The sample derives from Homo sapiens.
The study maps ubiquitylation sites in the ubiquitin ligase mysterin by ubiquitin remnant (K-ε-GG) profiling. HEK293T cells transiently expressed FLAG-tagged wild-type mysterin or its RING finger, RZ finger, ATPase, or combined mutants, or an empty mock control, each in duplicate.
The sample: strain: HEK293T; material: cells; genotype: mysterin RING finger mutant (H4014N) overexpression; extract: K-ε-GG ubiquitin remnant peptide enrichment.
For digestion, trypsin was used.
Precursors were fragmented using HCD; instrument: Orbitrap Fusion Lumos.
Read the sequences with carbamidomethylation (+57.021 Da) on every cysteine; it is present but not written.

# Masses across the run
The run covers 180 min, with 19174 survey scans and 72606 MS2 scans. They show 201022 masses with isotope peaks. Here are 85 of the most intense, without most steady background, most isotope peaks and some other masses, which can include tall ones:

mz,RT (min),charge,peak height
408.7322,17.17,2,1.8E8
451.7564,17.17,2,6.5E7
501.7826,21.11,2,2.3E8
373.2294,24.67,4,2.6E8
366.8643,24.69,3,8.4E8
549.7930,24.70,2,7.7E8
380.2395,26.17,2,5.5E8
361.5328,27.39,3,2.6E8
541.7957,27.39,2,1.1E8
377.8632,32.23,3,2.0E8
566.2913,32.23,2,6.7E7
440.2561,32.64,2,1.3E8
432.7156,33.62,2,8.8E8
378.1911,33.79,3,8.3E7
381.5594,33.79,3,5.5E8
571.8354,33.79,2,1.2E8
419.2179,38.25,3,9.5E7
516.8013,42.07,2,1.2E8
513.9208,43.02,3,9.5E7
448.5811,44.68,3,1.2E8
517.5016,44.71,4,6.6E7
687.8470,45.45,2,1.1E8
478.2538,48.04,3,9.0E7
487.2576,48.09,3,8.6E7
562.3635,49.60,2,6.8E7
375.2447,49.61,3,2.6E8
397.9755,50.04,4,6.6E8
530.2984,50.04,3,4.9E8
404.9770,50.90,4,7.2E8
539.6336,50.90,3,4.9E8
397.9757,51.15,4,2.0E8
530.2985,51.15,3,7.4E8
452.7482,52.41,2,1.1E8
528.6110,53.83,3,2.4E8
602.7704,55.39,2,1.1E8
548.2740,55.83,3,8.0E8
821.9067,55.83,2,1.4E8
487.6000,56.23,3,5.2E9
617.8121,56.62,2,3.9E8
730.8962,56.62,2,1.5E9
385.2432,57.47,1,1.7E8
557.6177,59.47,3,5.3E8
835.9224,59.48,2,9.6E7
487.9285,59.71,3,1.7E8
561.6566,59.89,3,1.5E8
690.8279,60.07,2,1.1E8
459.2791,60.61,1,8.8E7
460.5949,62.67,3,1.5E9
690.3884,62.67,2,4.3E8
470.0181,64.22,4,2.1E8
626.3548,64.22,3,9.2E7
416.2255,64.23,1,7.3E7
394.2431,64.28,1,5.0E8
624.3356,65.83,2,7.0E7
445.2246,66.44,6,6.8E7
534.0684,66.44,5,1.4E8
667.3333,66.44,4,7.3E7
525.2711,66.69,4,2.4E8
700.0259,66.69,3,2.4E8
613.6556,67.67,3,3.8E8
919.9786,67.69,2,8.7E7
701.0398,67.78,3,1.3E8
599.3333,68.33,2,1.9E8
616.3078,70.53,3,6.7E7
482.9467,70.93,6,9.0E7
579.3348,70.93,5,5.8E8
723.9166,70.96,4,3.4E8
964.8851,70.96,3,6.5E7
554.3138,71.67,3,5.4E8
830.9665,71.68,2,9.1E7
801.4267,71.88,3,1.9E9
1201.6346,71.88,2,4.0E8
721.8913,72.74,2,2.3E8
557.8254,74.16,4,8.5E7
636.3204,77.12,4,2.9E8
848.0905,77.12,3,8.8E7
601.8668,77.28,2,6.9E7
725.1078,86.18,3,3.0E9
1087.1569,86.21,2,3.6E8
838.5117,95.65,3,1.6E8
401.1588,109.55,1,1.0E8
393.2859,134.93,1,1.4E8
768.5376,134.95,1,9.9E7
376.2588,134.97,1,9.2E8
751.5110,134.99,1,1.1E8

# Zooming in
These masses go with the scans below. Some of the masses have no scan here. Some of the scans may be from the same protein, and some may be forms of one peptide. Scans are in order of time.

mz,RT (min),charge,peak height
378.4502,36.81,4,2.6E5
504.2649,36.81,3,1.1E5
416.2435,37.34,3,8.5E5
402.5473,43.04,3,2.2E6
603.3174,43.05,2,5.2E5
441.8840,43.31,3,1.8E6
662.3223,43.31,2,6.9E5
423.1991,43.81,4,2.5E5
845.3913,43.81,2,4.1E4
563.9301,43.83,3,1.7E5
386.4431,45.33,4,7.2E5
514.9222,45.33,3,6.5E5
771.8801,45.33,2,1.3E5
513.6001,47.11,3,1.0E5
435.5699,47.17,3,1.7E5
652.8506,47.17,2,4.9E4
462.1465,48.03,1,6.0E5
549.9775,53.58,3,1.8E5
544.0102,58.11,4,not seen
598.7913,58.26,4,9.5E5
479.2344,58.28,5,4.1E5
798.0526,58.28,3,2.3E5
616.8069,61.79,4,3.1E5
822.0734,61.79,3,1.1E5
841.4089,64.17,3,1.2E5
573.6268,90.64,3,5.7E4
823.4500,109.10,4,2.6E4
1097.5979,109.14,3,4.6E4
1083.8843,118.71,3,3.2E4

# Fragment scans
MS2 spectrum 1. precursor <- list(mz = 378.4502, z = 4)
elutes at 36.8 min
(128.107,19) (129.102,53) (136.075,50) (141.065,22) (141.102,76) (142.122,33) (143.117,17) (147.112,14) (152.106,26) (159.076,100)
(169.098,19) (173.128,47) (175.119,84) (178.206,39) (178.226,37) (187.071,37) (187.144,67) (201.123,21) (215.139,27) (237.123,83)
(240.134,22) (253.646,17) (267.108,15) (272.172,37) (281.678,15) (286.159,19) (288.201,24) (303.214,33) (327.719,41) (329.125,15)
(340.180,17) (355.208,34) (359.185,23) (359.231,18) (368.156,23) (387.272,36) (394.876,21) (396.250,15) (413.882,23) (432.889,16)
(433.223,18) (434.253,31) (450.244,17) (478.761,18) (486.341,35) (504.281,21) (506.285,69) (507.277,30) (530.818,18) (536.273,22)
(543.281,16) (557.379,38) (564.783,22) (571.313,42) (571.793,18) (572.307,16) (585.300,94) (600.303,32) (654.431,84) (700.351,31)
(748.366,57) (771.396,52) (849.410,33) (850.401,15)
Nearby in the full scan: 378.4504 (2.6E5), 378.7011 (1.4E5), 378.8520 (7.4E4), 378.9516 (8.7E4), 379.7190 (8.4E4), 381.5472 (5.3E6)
Marked peaks: y1+ (175.119), a2+ (187.144), b2+ (215.139), y4++ (286.159), y2+ (303.214), y10+++ (432.889), y10+++ 13C (433.223), y3+ (434.253), y7++ (507.277), y8++ (564.783), y4+ (571.313), y9++ (600.303), y5+ (700.351), y6+ (771.396)
Sequence: LTPADK(gg)AEHMKR, probability 0.99
Protein: Lipid droplet-regulating VLDL assembly factor AUP1 (AUP1, Q9Y679)

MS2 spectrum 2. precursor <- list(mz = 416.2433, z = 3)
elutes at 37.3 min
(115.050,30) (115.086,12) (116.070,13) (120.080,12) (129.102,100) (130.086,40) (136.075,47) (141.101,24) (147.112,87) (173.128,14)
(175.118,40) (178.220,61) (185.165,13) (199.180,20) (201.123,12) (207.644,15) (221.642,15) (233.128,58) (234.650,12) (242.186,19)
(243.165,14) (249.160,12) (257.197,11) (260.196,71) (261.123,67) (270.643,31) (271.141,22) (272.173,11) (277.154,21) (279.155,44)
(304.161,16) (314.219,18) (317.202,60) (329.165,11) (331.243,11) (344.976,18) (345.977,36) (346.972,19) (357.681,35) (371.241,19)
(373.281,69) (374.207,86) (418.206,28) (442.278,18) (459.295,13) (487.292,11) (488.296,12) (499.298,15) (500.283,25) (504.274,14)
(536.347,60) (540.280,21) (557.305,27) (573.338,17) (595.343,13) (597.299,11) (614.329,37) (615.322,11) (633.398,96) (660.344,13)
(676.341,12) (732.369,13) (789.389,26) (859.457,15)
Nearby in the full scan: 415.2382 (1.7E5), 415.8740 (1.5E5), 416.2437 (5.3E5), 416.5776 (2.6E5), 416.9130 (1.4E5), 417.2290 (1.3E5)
Marked peaks: y1-H2O+ (129.102), y1-NH3+ (130.086), Y immonium (136.075), y1+ (147.112), y2-H2O+ (242.186), y2+ (260.196), y5++ (317.202), b2+ (371.241), y3+ (373.281), PYL internal (374.207), PYLL internal (487.292), b3+ (499.298), y4+ (536.347), b4-NH3+ (597.299), b4+ (614.329), y5+ (633.398), y7-NH3+ (859.457)
Sequence: K(gg)KQDPYLLK, probability 0.50 / KK(gg)QDPYLLK, probability 0.45
Protein: Transducin beta-like protein 2 (TBL2, Q9Y4P3)

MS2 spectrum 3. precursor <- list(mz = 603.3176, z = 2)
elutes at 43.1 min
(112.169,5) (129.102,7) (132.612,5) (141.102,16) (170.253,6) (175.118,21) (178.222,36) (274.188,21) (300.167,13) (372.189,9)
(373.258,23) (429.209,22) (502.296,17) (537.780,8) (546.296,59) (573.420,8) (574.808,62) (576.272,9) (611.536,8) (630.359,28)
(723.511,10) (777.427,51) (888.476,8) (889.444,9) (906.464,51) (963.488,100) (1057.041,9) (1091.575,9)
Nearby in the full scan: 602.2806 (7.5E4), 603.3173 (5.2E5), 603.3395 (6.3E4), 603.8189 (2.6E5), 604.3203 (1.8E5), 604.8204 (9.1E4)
Marked peaks: y1+ (175.118), y2+ (274.188), b2+ (300.167), y3+ (373.258), b3+ (429.209), y4+ (502.296), b4+ (576.272), y5+ (630.359), y6+ (777.427), y7-NH3+ (889.444), y7+ (906.464), y8+ (963.488)
Sequence: K(gg)GEFQEVVR, probability 0.99
Protein: Transducin beta-like protein 2 (TBL2, Q9Y4P3)

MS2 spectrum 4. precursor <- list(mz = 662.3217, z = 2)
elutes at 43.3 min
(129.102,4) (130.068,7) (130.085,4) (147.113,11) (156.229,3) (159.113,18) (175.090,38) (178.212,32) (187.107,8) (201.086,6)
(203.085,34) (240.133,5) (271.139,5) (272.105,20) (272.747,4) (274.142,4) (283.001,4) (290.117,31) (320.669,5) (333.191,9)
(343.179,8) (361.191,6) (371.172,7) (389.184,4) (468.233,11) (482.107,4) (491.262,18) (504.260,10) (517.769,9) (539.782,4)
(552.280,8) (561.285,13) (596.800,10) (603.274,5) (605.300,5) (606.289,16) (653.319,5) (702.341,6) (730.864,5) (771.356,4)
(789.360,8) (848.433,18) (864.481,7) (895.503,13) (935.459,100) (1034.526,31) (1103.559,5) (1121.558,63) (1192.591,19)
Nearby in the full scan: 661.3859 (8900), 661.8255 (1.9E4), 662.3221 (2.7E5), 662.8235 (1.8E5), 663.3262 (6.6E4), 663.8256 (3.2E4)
Marked peaks: y1-H2O+ (129.102), y1-NH3+ (130.085), y1+ (147.113), SV-CO internal (159.113), a2+ (175.090), SV internal (187.107), b2+ (203.085), b3-H2O+ (272.105), SVS internal (274.142), b3+ (290.117), y2+ (333.191), a4+ (361.191), b4-H2O+ (371.172), b4+ (389.184), y7++ (468.233), y4+ (491.262), y8++ (517.769), y9-H2O++ (552.280), y9++ (561.285), y10++ (596.800), y5+ (606.289), precursor-H2O++ (653.319), y6+ (848.433), y7+ (935.459), y8+ (1034.526), y9-H2O+ (1103.559), y9+ (1121.558), y10+ (1192.591)
Sequence: MASVSK(gg)DGTWK, probability 0.99
Protein: Transducin beta-like protein 2 (TBL2, Q9Y4P3)

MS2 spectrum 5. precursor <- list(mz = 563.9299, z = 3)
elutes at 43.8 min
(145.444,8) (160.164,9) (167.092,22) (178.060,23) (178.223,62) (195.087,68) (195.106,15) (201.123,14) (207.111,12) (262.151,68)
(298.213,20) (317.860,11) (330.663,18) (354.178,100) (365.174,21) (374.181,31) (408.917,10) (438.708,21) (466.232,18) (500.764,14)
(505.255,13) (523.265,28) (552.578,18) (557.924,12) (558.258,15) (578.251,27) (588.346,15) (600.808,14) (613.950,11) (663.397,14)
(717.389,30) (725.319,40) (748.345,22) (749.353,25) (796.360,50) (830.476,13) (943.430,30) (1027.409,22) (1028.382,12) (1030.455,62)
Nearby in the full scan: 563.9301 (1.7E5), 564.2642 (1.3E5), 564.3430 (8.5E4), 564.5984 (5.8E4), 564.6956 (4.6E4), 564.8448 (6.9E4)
Marked peaks: a2+ (167.092), b2+ (195.087), y2+ (262.151), b7++ (330.663), b8-H2O++ (365.174), b8++ (374.181), b9-H2O++ (438.708), b6-H2O+ (505.255), b6+ (523.265), precursor-H2O+++ (557.924), precursor-NH3+++ (558.258), y5+ (578.251), y6+ (725.319), y14++ (748.345), y7+ (796.360), y8+ (943.430), y9+ (1030.455)
Sequence: GHSAAVHSFAFSNDSR, probability 0.99
Protein: Transducin beta-like protein 2 (TBL2, Q9Y4P3)

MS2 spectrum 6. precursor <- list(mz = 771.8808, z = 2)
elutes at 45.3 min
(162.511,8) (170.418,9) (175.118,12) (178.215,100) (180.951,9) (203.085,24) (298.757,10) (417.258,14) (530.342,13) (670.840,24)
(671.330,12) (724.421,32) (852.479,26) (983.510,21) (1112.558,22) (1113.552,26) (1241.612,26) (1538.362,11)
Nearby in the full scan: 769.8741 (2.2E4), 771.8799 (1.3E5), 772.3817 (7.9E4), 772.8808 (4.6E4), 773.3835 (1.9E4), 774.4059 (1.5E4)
Marked peaks: y1+ (175.118), b2+ (203.085), y2+ (417.258), y3+ (530.342), y10++ (670.840), y5+ (724.421), y6+ (852.479), y7+ (983.510), y8+ (1112.558), y8+ 13C (1113.552), y9+ (1241.612)
Sequence: AMVEEMQGHLK(gg)R, probability 0.99
Protein: Transducin beta-like protein 2 (TBL2, Q9Y4P3)

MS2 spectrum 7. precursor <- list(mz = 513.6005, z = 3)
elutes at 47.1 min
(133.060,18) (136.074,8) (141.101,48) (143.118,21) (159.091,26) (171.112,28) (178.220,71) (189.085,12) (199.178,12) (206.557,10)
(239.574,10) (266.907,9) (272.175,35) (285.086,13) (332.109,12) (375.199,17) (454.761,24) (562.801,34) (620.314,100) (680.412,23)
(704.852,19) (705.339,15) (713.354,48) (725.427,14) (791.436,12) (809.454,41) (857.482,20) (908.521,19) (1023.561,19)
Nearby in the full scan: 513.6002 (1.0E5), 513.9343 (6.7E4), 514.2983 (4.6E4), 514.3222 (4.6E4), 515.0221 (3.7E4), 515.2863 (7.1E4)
Marked peaks: Y immonium (136.074), W immonium (159.091), a2+ (272.175), DTD internal (332.109), y6++ (454.761), y8++ (562.801), y9++ (620.314), y4+ (680.412), y10++ (713.354), y5-H2O+ (791.436), y5+ (809.454), y6+ (908.521)
Sequence: LWDTDVEYKK(gg)K, probability 0.40 / LWDTDVEYK(gg)KK, probability 0.35 / LWDTDVEYKKK(gg), probability 0.25
Protein: Transducin beta-like protein 2 (TBL2, Q9Y4P3)

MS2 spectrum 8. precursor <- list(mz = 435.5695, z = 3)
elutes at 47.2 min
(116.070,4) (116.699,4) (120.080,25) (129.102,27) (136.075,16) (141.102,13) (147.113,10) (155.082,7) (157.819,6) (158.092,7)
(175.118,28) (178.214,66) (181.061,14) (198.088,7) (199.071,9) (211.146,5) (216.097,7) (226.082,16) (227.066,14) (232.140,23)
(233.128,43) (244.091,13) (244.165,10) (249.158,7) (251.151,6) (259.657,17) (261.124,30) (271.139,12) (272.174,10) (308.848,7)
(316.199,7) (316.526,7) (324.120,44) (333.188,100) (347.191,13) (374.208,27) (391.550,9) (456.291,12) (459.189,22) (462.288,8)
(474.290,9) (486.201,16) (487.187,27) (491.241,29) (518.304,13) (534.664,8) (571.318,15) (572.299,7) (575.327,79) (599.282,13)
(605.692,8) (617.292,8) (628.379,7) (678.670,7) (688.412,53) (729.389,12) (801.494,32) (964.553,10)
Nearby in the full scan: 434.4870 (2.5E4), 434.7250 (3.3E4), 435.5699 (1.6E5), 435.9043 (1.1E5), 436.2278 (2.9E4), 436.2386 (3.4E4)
Marked peaks: Y immonium (136.075), y1-NH3+ (158.092), y1+ (175.118), a2+ (216.097), b2-H2O+ (226.082), b2-NH3+ (227.066), y2+ (232.140), PY-CO internal (233.128), b2+ (244.091), PY internal (261.124), b3-NH3+ (324.120), y3+ (333.188), PYL internal (374.208), b4-H2O+ (486.201), b4-NH3+ (487.187), y4+ (575.327), b5-H2O+ (599.282), b5+ (617.292), y5+ (688.412), y6+ (801.494), y7+ (964.553)
Sequence: QDPYLLK(gg)TGR, probability 0.99
Protein: Transducin beta-like protein 2 (TBL2, Q9Y4P3)

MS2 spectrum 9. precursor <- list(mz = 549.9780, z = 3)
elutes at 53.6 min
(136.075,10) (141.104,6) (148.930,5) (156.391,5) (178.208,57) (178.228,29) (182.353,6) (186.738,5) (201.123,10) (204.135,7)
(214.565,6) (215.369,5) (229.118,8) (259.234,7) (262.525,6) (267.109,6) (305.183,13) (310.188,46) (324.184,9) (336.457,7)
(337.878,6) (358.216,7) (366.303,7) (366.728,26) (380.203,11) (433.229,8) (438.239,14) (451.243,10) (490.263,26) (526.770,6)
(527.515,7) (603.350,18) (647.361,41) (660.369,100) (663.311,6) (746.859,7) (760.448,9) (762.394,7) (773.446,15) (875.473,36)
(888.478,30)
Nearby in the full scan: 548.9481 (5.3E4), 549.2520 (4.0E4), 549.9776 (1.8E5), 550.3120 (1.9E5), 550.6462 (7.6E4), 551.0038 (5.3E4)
Marked peaks: ID-CO internal (201.123), y2+ (204.135), ID internal (229.118), y3+ (305.183), b5++ (324.184), b2+ (380.203), b3-H2O+ (433.229), b7++ (438.239), b3+ (451.243), y5+ (490.263), y6+ (603.350), b5+ (647.361), y7+ (660.369), b6+ (760.448), y8+ (773.446), b7+ (875.473), y9+ (888.478)
Sequence: HK(gg)APVIDIGIANTGK, probability 0.99
Protein: Transducin beta-like protein 2 (TBL2, Q9Y4P3)

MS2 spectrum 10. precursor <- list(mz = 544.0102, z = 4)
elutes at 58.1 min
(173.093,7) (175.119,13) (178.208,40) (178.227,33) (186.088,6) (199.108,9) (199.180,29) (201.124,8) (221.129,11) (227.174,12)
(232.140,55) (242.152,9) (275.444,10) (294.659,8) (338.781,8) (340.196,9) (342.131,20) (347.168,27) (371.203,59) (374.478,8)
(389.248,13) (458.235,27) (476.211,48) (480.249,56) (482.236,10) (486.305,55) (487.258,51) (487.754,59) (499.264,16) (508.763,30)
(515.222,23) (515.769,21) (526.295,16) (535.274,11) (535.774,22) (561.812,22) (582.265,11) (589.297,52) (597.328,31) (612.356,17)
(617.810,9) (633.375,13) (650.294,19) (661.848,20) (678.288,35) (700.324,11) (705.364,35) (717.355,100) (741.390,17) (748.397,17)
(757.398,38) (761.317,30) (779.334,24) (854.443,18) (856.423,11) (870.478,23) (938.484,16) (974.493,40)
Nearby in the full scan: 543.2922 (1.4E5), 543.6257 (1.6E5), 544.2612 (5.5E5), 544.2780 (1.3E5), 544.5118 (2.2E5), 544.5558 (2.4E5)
Marked peaks: PED internal (342.131), y2+ (389.248), y3+ (486.305), y7++ (487.754), b5+ (515.222), y4+ (633.375), a6+ (650.294), b6+ (678.288), y5+ (748.397), b7-H2O+ (761.317), b7+ (779.334), y7+ (974.493)
Sequence: REDGGYTFTATPEDFPK(gg)K, probability 0.85
Protein: Transducin beta-like protein 2 (TBL2, Q9Y4P3)

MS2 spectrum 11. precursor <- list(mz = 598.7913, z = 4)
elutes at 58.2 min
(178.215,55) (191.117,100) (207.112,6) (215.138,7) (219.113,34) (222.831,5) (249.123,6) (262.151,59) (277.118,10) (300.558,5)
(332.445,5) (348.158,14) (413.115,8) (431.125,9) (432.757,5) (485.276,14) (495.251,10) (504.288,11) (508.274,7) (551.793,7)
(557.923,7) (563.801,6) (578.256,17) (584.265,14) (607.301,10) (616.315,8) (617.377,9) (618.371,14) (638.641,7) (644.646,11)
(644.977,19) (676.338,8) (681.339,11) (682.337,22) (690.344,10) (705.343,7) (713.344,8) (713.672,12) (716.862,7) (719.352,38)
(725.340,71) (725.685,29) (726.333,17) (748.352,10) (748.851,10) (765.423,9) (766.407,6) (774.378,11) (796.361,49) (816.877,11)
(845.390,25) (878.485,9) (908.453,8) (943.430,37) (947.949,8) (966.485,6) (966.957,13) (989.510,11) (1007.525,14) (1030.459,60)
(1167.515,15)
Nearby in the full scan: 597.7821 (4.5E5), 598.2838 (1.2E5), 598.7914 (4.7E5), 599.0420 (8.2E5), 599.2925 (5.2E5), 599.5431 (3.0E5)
Relative to scan 5, the neutral mass is about 702.37 Da heavier. Recurring here: that scan's y2+, y5+, y7+, y8+, y9+ and y14++.
Marked peaks: a2+ (191.117), b2+ (219.113), FE-CO internal (249.123), y2+ (262.151), FE internal (277.118), b3+ (348.158), ELK(gg) internal (485.276), y5+ (578.256), y10++ (584.265), y17+++ (644.646), y17+++ 13C (644.977), y18+++ (682.337), b13-NH3++ (716.862), y19+++ (725.340), y14++ (748.352), y14++ 13C (748.851), y20+++ (774.378), y7+ (796.361), y15++ (816.877), y16++ (845.390), y8+ (943.430), b8-H2O+ (966.485), y9+ (1030.459), y10+ (1167.515)
Sequence: AFELK(gg)GHSAAVHSFAFSNDSR, probability 0.99
Protein: Transducin beta-like protein 2 (TBL2, Q9Y4P3)

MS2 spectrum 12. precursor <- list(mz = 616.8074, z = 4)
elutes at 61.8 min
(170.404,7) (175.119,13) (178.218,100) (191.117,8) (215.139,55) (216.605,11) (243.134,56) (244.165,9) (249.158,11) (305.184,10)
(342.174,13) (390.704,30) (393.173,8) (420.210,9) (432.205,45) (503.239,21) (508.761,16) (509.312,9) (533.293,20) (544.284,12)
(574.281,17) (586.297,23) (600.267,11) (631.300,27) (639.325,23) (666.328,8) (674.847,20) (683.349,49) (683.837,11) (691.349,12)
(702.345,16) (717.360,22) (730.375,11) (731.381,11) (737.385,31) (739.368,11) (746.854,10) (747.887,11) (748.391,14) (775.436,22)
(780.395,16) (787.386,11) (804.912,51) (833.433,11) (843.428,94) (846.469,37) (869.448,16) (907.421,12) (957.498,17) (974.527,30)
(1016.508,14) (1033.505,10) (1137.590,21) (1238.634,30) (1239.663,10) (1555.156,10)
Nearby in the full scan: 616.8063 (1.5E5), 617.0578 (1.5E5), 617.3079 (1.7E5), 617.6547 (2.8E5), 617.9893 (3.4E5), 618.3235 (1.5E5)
Marked peaks: y1+ (175.119), y3++ (216.605), y3+ (432.205), y4+ (503.239), y5+ (574.281), b5-NH3+ (600.267), y6+ (631.300), y7+ (702.345), b6+ (730.375), y14++ (746.854)
Sequence: QDPYLLK(gg)TGRFEEAAGAAPCR, probability 0.90
Protein: Transducin beta-like protein 2 (TBL2, Q9Y4P3)

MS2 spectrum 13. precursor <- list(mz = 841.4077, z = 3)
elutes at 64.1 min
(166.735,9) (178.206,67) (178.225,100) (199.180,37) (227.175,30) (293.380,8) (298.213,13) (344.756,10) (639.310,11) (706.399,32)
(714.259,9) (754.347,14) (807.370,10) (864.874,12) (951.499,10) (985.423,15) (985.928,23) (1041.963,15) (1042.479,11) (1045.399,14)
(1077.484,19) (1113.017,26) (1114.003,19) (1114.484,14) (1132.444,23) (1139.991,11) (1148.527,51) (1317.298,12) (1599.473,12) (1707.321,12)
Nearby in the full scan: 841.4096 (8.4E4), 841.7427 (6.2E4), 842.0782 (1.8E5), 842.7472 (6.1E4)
Marked peaks: a2+ (199.180), b2+ (227.175), b3+ (298.213), y6+ (639.310), y7+ (754.347), y17++ (985.423), y17++ 13C (985.928), y18++ (1041.963), y9+ (1045.399), y19++ (1077.484), y20++ (1113.017), y10+ (1132.444), y21-NH3++ (1139.991), y21++ (1148.527)
Sequence: LLAAALK(gg)SHSGNISCMDFSSNGK, probability 0.90
Protein: Transducin beta-like protein 2 (TBL2, Q9Y4P3)

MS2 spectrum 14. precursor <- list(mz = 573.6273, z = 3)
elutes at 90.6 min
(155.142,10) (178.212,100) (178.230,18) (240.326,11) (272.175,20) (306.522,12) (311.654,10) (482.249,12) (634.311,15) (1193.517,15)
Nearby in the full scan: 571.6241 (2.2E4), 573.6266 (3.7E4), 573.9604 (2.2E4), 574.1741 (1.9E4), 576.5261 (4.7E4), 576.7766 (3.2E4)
Marked peaks: a2+ (272.175), y6++ (482.249), y4+ (634.311), y8+ (1193.517)
Sequence: LWLLDDSK(gg)SWWR, probability 0.90
Protein: SH2/SH3 adapter protein NCK1 (NCK1, P16333)

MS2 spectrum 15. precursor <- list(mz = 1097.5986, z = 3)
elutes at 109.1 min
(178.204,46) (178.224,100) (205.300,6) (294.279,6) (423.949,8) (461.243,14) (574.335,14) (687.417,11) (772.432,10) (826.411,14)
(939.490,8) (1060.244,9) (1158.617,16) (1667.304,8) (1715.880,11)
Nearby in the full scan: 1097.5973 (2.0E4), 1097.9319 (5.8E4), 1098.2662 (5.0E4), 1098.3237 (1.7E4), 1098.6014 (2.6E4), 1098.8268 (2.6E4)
Marked peaks: y4+ (461.243), y5+ (574.335), y6+ (687.417), b8+ (826.411), b9+ (939.490), y10+ (1158.617)
Sequence: IPCVDAGLISPLVQLLNSK(gg)DQEVLLQTGR, probability 0.60
Protein: Rap1 GTPase-GDP dissociation stimulator 1 (RAP1GDS1, P52306), if the peptide is right

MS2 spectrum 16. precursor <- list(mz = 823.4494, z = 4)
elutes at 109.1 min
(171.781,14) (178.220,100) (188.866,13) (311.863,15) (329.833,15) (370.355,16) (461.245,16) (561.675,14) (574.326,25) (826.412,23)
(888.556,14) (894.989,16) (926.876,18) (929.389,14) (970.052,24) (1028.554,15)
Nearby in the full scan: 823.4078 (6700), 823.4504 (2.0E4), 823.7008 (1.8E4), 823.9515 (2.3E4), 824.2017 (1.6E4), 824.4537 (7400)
Marked peaks: y4+ (461.245), y5+ (574.326), b8+ (826.412)
Sequence: IPCVDAGLISPLVQLLNSK(gg)DQEVLLQTGR, probability 0.60
Protein: Rap1 GTPase-GDP dissociation stimulator 1 (RAP1GDS1, P52306), if the peptide is right

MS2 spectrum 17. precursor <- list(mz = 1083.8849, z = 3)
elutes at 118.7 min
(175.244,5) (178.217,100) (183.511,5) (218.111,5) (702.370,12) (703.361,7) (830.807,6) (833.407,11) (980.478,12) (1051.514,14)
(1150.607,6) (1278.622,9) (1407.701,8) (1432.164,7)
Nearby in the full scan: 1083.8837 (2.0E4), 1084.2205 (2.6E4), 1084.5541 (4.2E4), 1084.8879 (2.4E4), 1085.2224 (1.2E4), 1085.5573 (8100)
Marked peaks: y6+ (702.370), y7+ (833.407), y8+ (980.478), y9+ (1051.514), y13+ (1407.701)
Sequence: DLAK(gg)TGCVDLTITNLLEGAVAFMPEDITK, probability 0.60
Protein: Lipid droplet-regulating VLDL assembly factor AUP1 (AUP1, Q9Y679), if the peptide is right

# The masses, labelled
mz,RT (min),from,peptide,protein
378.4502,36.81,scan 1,LTPADK(gg)AEHMKR,AUP1
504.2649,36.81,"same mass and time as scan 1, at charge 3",LTPADK(gg)AEHMKR,AUP1
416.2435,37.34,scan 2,K(gg)KQDPYLLK (site uncertain),TBL2
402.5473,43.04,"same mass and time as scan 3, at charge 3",K(gg)GEFQEVVR,TBL2
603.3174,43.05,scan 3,K(gg)GEFQEVVR,TBL2
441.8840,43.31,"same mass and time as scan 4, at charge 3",MASVSK(gg)DGTWK,TBL2
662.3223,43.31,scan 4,MASVSK(gg)DGTWK,TBL2
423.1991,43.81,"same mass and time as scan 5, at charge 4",GHSAAVHSFAFSNDSR,TBL2
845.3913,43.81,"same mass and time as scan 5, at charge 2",GHSAAVHSFAFSNDSR,TBL2
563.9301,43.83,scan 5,GHSAAVHSFAFSNDSR,TBL2
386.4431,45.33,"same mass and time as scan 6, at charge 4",AMVEEMQGHLK(gg)R,TBL2
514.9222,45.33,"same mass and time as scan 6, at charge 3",AMVEEMQGHLK(gg)R,TBL2
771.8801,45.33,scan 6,AMVEEMQGHLK(gg)R,TBL2
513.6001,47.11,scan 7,LWDTDVEYKK(gg)K (site uncertain),TBL2
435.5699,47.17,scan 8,QDPYLLK(gg)TGR,TBL2
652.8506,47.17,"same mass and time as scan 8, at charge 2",QDPYLLK(gg)TGR,TBL2
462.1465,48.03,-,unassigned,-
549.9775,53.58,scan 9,HK(gg)APVIDIGIANTGK,TBL2
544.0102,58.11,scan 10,REDGGYTFTATPEDFPK(gg)K,TBL2
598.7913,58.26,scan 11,AFELK(gg)GHSAAVHSFAFSNDSR,TBL2
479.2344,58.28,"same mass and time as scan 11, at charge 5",AFELK(gg)GHSAAVHSFAFSNDSR,TBL2
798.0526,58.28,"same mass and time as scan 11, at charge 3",AFELK(gg)GHSAAVHSFAFSNDSR,TBL2
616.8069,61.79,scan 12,QDPYLLK(gg)TGRFEEAAGAAPCR,TBL2
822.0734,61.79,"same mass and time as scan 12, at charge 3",QDPYLLK(gg)TGRFEEAAGAAPCR,TBL2
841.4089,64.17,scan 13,LLAAALK(gg)SHSGNISCMDFSSNGK,TBL2
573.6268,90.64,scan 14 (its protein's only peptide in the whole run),LWLLDDSK(gg)SWWR,NCK1 (rests on one peptide)
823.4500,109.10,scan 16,IPCVDAGLISPLVQLLNSK(gg)DQEVLLQTGR (uncertain),"RAP1GDS1, if the peptide is right"
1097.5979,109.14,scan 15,IPCVDAGLISPLVQLLNSK(gg)DQEVLLQTGR (uncertain),"RAP1GDS1, if the peptide is right"
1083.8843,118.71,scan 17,DLAK(gg)TGCVDLTITNLLEGAVAFMPEDITK (uncertain),"AUP1, if the peptide is right"

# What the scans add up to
- Scans 2, 3, 4, 5, 6, 7, 8, 9, 10, 11, 12 and 13: 12 peptides of Transducin beta-like protein 2 (TBL2, Q9Y4P3). These scans cover residues 81-103, 169-201, 263-292, 294-336 and 407-418 of its 447 residues.